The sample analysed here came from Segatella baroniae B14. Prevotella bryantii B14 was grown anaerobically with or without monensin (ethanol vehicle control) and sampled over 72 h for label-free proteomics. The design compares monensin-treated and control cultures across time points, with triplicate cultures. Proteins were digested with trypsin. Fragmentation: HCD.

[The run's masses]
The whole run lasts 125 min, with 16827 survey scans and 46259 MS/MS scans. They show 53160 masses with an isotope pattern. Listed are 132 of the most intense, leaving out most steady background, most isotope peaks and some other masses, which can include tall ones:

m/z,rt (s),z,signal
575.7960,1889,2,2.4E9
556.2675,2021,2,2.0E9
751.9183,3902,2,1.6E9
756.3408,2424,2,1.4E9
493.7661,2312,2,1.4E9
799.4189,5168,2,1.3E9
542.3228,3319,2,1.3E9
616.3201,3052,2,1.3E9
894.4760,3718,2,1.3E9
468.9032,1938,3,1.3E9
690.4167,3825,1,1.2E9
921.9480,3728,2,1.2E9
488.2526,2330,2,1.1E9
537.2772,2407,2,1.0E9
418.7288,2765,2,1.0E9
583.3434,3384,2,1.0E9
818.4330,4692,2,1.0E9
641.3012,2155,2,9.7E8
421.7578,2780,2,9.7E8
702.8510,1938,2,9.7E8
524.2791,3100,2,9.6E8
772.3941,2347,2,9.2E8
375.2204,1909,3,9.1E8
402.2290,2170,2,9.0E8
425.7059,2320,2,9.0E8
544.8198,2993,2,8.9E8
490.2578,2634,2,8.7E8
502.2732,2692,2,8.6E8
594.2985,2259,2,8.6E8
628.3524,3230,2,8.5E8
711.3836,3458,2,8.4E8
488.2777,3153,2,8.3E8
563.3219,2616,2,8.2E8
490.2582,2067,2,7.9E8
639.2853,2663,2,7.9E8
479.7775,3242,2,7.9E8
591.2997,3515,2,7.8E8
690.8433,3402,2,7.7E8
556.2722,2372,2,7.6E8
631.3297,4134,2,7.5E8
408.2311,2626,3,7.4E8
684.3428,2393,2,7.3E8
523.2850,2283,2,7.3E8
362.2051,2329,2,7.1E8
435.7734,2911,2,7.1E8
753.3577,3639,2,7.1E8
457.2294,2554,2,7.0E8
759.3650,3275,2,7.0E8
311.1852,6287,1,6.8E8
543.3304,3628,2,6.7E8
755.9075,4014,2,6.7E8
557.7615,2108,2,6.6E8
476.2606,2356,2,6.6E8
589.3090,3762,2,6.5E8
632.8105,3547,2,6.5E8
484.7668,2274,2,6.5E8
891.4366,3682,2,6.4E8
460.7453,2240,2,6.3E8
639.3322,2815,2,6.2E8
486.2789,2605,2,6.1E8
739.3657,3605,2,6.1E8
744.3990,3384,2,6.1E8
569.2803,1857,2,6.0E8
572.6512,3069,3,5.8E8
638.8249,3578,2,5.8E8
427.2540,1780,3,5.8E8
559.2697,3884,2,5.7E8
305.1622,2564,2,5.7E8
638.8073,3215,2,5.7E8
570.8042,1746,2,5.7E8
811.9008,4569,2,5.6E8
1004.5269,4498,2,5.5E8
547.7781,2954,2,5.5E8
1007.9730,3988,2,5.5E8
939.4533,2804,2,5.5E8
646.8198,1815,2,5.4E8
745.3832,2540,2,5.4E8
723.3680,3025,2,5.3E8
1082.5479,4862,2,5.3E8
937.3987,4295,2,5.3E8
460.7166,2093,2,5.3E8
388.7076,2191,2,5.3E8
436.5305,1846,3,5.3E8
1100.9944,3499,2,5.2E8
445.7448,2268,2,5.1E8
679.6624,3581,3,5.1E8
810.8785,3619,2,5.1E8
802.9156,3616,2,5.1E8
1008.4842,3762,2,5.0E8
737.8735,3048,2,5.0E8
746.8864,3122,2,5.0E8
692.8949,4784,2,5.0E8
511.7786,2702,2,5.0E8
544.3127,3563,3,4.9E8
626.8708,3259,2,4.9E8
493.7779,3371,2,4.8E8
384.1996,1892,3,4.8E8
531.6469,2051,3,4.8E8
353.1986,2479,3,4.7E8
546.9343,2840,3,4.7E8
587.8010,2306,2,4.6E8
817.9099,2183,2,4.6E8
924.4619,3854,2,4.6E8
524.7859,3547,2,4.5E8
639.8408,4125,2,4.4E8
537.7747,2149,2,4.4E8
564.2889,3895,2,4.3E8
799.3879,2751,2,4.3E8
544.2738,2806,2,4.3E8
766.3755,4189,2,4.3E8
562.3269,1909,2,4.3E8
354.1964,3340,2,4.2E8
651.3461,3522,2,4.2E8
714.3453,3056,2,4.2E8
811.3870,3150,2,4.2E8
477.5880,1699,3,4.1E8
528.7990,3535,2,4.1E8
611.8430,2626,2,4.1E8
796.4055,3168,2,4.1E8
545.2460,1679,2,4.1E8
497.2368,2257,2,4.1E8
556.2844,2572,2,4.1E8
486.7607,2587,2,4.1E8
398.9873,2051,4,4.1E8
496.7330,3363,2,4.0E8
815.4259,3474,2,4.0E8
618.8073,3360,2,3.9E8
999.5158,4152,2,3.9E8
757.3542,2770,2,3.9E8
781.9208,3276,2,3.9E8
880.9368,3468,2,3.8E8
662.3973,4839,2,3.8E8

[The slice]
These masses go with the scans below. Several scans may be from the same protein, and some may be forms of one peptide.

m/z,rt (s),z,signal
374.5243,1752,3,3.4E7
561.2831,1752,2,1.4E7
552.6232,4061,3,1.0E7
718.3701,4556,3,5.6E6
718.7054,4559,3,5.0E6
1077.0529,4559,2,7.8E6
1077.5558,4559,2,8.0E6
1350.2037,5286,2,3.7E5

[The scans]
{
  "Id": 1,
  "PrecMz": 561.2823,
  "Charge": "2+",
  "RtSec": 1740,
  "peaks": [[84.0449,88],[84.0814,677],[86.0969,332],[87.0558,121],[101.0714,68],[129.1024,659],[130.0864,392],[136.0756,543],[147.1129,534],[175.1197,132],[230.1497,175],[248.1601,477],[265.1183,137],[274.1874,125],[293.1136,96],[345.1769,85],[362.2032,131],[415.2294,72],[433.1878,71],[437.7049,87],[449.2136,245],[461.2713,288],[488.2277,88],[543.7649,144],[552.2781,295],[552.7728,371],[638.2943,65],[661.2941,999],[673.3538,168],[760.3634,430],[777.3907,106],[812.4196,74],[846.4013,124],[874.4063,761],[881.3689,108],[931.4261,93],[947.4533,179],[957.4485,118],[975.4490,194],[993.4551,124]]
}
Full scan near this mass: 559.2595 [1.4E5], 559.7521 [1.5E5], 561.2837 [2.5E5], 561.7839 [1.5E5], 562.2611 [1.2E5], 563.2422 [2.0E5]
Likeliest peptide: YERPDVNTK
ID confidence: 99%
Peak assignments: y1 = 147.11; y2 = 248.16; y3 = 362.20; y4 = 461.27; y6 = 673.35; y7 2+ = 415.23; b2 = 293.11; b3 = 449.21; b5 = 661.29; b6 = 760.36; b7 = 874.41; b7 2+ = 437.70; b8 = 975.45; b8 2+ = 488.23; y1-H2O = 129.10; y1-NH3 = 130.09; y2-H2O = 230.15; y3-NH3 = 345.18; y7-NH3 = 812.42; b8-H2O = 957.45; a2 = 265.12; a8 = 947.45; parent-H2O 2+ = 552.28; parent-NH3 2+ = 552.77; immonium E-H2O = 84.04; immonium K-NH3 = 84.08; immonium N = 87.06; immonium Y = 136.08

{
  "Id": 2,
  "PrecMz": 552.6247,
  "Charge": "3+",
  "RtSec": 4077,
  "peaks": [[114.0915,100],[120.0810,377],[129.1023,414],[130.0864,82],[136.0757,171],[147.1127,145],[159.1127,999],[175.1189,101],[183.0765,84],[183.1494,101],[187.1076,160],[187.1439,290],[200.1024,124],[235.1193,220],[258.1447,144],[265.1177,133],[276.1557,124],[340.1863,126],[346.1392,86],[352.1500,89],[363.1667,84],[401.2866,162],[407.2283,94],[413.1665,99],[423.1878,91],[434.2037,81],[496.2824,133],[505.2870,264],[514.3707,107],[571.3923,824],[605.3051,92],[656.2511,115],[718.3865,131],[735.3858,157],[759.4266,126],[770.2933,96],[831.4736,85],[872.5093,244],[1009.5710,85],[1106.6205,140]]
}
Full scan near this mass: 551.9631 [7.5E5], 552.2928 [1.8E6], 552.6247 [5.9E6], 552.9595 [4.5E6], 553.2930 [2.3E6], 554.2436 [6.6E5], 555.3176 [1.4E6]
Likeliest peptide: SVFTDPHLQELIEK
ID confidence: 99%
Peak assignments: y1 = 147.11; y2 = 276.16; y6 = 759.43; y7 = 872.51; y8 = 1009.57; y8 2+ = 505.29; y9 = 1106.62; y12 2+ = 735.39; b2 = 187.11; y1-H2O = 129.10; y1-NH3 = 130.09; y2-H2O = 258.14; y8-H2O 2+ = 496.28; a2 = 159.11; int PH = 235.12; int PHLQE = 605.31; int PHLQEL = 718.39; immonium F = 120.08

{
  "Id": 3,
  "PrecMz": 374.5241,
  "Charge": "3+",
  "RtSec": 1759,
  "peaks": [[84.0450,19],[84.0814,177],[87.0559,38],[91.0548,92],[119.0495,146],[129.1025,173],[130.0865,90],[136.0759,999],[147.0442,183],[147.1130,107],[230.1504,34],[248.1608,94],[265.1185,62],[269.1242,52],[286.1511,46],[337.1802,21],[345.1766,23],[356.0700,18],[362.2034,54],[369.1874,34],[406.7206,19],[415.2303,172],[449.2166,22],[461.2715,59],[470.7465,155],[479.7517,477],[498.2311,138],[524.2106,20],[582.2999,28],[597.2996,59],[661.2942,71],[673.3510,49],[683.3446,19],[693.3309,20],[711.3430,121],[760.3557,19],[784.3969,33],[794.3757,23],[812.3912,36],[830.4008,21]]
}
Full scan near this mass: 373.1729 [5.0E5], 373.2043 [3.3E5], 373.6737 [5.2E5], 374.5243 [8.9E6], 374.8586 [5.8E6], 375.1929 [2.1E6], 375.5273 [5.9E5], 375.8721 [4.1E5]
The same neutral mass as scan 1, at another charge and at about the same time. Shared peaks include scan 1's b5, b6, y1, y2, y3, y4, y6 and y7 2+.
Likeliest peptide: YERPDVNTK
ID confidence: 99%
Peak assignments: y1 = 147.11; y2 = 248.16; y3 = 362.20; y4 = 461.27; y6 = 673.35; y6 2+ = 337.18; y7 2+ = 415.23; y8 2+ = 479.75; b3 = 449.22; b5 = 661.29; b6 = 760.36; y1-H2O = 129.10; y1-NH3 = 130.09; y2-H2O = 230.15; y3-NH3 = 345.18; y7-NH3 2+ = 406.72; y8-H2O 2+ = 470.75; a2 = 265.12; int ER = 286.15; int RPD = 369.19; int ERPD = 498.23; immonium E-H2O = 84.05; immonium K-NH3 = 84.08; immonium N = 87.06; immonium Y = 136.08

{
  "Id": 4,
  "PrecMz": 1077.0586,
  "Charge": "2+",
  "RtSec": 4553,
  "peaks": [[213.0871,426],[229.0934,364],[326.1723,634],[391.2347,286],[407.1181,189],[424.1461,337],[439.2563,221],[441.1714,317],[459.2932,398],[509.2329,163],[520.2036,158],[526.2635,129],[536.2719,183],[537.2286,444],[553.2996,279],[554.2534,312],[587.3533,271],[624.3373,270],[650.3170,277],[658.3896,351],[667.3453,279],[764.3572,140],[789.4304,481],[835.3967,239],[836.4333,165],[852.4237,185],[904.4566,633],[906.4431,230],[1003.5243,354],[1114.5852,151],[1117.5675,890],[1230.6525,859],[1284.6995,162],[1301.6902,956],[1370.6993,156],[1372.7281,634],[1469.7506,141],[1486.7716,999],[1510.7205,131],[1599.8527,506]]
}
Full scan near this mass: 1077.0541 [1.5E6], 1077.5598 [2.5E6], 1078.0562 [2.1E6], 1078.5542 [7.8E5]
Likeliest peptide: NNPDLLNAALNVDMAQAQLK
ID confidence: 99%
Peak assignments: y4 = 459.29; y5 = 587.35; y6 = 658.39; y7 = 789.43; y8 = 904.46; y9 = 1003.52; y10 = 1117.57; y11 = 1230.65; y12 = 1301.69; y13 = 1372.73; y14 = 1486.77; y15 = 1599.85; b2 = 229.09; b4 = 441.17; b5 = 554.25; b6 = 667.35; b8 = 852.42; y14-NH3 = 1469.75; b4-NH3 = 424.15; b5-NH3 = 537.23; b6-NH3 = 650.32; b7-NH3 = 764.36; b8-NH3 = 835.40; a5 = 526.26; int PD = 213.09; int PDL = 326.17; int PDLL = 439.26; int PDLLN = 553.30; int PDLLNA = 624.34

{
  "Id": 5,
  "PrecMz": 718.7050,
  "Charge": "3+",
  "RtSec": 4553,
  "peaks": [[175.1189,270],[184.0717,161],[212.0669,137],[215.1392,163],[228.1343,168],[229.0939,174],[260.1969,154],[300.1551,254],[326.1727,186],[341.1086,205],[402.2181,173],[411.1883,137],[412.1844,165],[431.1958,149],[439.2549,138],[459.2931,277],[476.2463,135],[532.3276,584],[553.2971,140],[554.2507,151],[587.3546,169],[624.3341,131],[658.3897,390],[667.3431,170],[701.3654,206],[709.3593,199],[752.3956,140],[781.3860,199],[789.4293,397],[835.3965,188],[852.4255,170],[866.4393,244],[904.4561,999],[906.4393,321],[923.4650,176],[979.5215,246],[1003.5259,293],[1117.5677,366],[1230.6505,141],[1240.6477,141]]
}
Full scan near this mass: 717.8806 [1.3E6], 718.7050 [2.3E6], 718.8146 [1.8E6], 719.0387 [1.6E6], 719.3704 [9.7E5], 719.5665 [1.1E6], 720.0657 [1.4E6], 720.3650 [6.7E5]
Likeliest peptide: NNPDLLNAALNVDMAQAQLK via the M+1 peak
ID confidence: 99%
Peak assignments: y2 = 260.20; y4 = 459.29; y5 = 587.35; y6 = 658.39; y7 = 789.43; y8 = 904.46; y9 = 1003.53; y10 = 1117.57; y11 = 1230.65; b2 = 229.09; b6 = 667.34; b7 = 781.39; b8 = 852.43; b9 = 923.47; b2-NH3 = 212.07; b8-NH3 = 835.40; b9-NH3 = 906.44; int LN = 228.13; int PDL = 326.17; int PDLL = 439.25; int PDLLN = 553.30; int PDLLNA = 624.33

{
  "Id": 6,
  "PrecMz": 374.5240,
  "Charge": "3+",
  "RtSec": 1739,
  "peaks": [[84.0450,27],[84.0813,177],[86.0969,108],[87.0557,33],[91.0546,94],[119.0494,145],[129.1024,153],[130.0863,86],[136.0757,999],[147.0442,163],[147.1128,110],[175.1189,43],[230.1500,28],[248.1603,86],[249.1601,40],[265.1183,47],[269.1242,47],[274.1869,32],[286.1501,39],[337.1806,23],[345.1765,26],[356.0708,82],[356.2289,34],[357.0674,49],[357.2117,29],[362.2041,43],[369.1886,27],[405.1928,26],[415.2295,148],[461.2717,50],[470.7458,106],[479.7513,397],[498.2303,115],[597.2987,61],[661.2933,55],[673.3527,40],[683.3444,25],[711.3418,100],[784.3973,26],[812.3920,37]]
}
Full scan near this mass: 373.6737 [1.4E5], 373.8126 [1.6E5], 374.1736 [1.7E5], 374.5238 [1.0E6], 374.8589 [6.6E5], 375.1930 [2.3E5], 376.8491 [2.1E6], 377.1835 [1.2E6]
The same neutral mass as scan 1, in a different charge state and at about the same time. The peaks in common include scan 1's b5, y1, y2, y3, y4, y6 and y7 2+.
Likeliest peptide: YERPDVNTK
ID confidence: 99%
Peak assignments: y1 = 147.11; y2 = 248.16; y3 = 362.20; y4 = 461.27; y6 = 673.35; y6 2+ = 337.18; y7 2+ = 415.23; y8 2+ = 479.75; b5 = 661.29; y1-H2O = 129.10; y1-NH3 = 130.09; y2-H2O = 230.15; y3-NH3 = 345.18; y8-H2O 2+ = 470.75; a2 = 265.12; int ER = 286.15; int RPD = 369.19; int ERPD = 498.23; immonium E-H2O = 84.05; immonium K-NH3 = 84.08; immonium N = 87.06; immonium Y = 136.08

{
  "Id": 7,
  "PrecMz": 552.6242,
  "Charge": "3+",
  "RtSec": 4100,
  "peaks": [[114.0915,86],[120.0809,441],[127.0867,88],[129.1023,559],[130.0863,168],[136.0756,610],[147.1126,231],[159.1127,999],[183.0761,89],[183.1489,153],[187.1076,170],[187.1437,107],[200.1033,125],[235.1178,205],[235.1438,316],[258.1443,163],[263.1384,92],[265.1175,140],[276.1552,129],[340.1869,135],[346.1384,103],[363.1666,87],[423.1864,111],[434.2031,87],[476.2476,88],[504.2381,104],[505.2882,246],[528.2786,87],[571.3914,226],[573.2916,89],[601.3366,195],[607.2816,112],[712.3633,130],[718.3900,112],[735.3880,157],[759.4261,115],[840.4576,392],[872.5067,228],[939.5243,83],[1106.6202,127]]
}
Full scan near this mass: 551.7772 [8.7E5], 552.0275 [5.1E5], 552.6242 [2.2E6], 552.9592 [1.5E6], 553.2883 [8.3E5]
The same precursor as scan 2 and at about the same time. Shared peaks include that scan's b2, y1, y2, y6, y7, y8 2+, y9 and y12 2+.
Likeliest peptide: SVFTDPHLQELIEK
ID confidence: 99%
Peak assignments: y1 = 147.11; y2 = 276.16; y6 = 759.43; y7 = 872.51; y8 2+ = 505.29; y9 = 1106.62; y12 2+ = 735.39; b2 = 187.11; y1-H2O = 129.10; y1-NH3 = 130.09; y2-H2O = 258.14; a2 = 159.11; int PH = 235.12; int PHLQEL = 718.39; immonium F = 120.08

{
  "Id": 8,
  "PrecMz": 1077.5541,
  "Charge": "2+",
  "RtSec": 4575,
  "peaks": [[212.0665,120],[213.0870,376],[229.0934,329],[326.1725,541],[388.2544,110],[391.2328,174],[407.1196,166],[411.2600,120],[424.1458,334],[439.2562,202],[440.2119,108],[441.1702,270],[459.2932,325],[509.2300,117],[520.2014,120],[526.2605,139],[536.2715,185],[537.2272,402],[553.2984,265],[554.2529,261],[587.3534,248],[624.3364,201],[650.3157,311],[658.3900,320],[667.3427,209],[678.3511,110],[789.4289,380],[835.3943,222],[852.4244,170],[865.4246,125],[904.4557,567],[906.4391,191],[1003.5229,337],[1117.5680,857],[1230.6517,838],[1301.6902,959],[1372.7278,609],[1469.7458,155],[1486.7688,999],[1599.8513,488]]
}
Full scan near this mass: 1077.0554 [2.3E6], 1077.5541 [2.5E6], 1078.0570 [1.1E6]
Likeliest peptide: NNPDLLNAALNVDMAQAQLK via the M+1 peak
ID confidence: 99%
Peak assignments: y3 = 388.25; y4 = 459.29; y5 = 587.35; y6 = 658.39; y7 = 789.43; y8 = 904.46; y9 = 1003.52; y10 = 1117.57; y11 = 1230.65; y12 = 1301.69; y13 = 1372.73; y14 = 1486.77; y15 = 1599.85; b2 = 229.09; b4 = 441.17; b5 = 554.25; b6 = 667.34; b8 = 852.42; y13-NH3 2+ = 678.35; y14-NH3 = 1469.75; b2-NH3 = 212.07; b4-NH3 = 424.15; b5-NH3 = 537.23; b6-NH3 = 650.32; b8-NH3 = 835.39; b9-NH3 = 906.44; a5 = 526.26; int PD = 213.09; int PDL = 326.17; int PDLL = 439.26; int NPDL = 440.21; int PDLLN = 553.30; int PDLLNA = 624.34

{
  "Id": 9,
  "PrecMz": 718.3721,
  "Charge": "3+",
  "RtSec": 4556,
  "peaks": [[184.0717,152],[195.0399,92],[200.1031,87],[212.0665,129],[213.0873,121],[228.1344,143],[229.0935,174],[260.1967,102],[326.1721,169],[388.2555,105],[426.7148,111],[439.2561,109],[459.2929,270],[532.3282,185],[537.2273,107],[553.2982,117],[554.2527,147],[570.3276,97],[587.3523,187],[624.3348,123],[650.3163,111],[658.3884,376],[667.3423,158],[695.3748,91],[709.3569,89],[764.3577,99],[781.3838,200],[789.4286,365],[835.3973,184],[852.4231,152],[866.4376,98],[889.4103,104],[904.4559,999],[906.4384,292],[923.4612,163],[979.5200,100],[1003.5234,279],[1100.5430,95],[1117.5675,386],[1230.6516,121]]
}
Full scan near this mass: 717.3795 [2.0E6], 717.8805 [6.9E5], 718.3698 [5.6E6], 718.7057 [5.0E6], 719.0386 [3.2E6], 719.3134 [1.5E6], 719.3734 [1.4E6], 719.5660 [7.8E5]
Same neutral mass as scan 4, in a different charge state and at about the same time. Shared peaks include that scan's y4, y5, y6, y7, y8, y9, y10 and y11.
Likeliest peptide: NNPDLLNAALNVDMAQAQLK
ID confidence: 99%
Peak assignments: y2 = 260.20; y3 = 388.26; y4 = 459.29; y5 = 587.35; y6 = 658.39; y7 = 789.43; y8 = 904.46; y9 = 1003.52; y10 = 1117.57; y11 = 1230.65; b2 = 229.09; b5 = 554.25; b6 = 667.34; b7 = 781.38; b8 = 852.42; b9 = 923.46; y5-NH3 = 570.33; y10-NH3 = 1100.54; b2-NH3 = 212.07; b5-NH3 = 537.23; b6-NH3 = 650.32; b7-NH3 = 764.36; b8-NH3 = 835.40; b9-NH3 = 906.44; int AQ = 200.10; int PD = 213.09; int LN = 228.13; int PDL = 326.17; int PDLL = 439.26; int PDLLN = 553.30; int PDLLNA = 624.33

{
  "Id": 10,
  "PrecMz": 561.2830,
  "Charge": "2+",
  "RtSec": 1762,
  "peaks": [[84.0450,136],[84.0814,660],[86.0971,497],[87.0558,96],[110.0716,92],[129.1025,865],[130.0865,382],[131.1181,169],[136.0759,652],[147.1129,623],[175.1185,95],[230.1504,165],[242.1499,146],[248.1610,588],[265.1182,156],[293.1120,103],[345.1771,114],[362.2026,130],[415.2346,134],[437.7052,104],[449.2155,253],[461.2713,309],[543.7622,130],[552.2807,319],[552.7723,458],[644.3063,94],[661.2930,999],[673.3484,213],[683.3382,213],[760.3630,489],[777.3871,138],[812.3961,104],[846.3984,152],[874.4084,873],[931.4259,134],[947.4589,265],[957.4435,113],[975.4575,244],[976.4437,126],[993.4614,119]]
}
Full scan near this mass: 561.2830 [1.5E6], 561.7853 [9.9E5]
Same neutral mass as scan 3, at another charge and at about the same time. The peaks in common include scan 3's b5, b6, y1, y2, y3, y4, y6 and y7 2+.
Likeliest peptide: YERPDVNTK
ID confidence: 99%
Peak assignments: y1 = 147.11; y2 = 248.16; y3 = 362.20; y4 = 461.27; y6 = 673.35; y7 2+ = 415.23; b2 = 293.11; b3 = 449.22; b5 = 661.29; b6 = 760.36; b7 = 874.41; b7 2+ = 437.71; b8 = 975.46; y1-H2O = 129.10; y1-NH3 = 130.09; y2-H2O = 230.15; y3-NH3 = 345.18; b8-H2O = 957.44; a2 = 265.12; a8 = 947.46; parent-H2O 2+ = 552.28; parent-NH3 2+ = 552.77; immonium E-H2O = 84.05; immonium K-NH3 = 84.08; immonium N = 87.06; immonium Y = 136.08

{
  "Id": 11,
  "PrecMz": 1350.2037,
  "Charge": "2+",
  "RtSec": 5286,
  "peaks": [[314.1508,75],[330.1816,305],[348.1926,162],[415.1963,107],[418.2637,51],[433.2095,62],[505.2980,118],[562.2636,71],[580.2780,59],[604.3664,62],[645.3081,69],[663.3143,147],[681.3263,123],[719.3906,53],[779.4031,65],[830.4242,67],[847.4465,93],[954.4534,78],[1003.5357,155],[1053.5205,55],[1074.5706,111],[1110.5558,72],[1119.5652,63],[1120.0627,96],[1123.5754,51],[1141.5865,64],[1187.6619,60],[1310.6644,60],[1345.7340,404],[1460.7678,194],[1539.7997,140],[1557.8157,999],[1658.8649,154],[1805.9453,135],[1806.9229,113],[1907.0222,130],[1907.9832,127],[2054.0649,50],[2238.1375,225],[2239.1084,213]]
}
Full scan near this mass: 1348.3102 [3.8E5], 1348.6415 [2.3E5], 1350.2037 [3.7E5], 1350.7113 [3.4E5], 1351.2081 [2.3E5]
Likeliest peptide: LSFLPSFTFTPN[Deamidated]GTLAGVQDVSGITK via the M+1 peak
ID confidence: 90%
Peak assignments: y4 = 418.26; y5 = 505.30; y6 = 604.37; y7 = 719.39; y8 = 847.45; y10 = 1003.54; y11 = 1074.57; y12 = 1187.66; y14 = 1345.73; y15 = 1460.77; y16 = 1557.82; y16 2+ = 779.40; y17 = 1658.86; y18 = 1805.95; y20 = 2054.06; y22 = 2238.14; y22 2+ = 1119.57; b3 = 348.19; b10 = 1141.59; y8-NH3 = 830.42; y16-H2O = 1539.80; y22-H2O 2+ = 1110.56; b3-H2O = 330.18; b10-H2O = 1123.58; int PSFT = 433.21; int PSFTF = 580.28; int PSFTFT = 681.33; y22 2+ iso1 = 1120.06

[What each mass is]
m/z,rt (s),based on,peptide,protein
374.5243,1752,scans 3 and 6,YERPDVNTK,"Multidrug resistance protein, FusA/NodT family (D8DVS0)"
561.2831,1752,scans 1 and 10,YERPDVNTK,"Multidrug resistance protein, FusA/NodT family (D8DVS0)"
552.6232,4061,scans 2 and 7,SVFTDPHLQELIEK,"Multidrug resistance protein, FusA/NodT family (D8DVS0)"
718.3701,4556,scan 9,NNPDLLNAALNVDMAQAQLK,"Multidrug resistance protein, FusA/NodT family (D8DVS0)"
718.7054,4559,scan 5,NNPDLLNAALNVDMAQAQLK via the M+1 peak,"Multidrug resistance protein, FusA/NodT family (D8DVS0)"
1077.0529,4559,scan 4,NNPDLLNAALNVDMAQAQLK,"Multidrug resistance protein, FusA/NodT family (D8DVS0)"
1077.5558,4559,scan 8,NNPDLLNAALNVDMAQAQLK via the M+1 peak,"Multidrug resistance protein, FusA/NodT family (D8DVS0)"
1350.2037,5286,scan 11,LSFLPSFTFTPN[Deamidated]GTLAGVQDVSGITK via the M+1 peak,"Multidrug resistance protein, FusA/NodT family (D8DVS0)"

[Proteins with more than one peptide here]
- Scans 1, 2, 3, 4, 5, 6, 7, 8, 9, 10 and 11: 4 peptides of Multidrug resistance protein, FusA/NodT family (PBR_1678, D8DVS0, Segatella baroniae). These scans cover residues 26-34, 62-75, 79-98 and 102-127 of its 464 residues.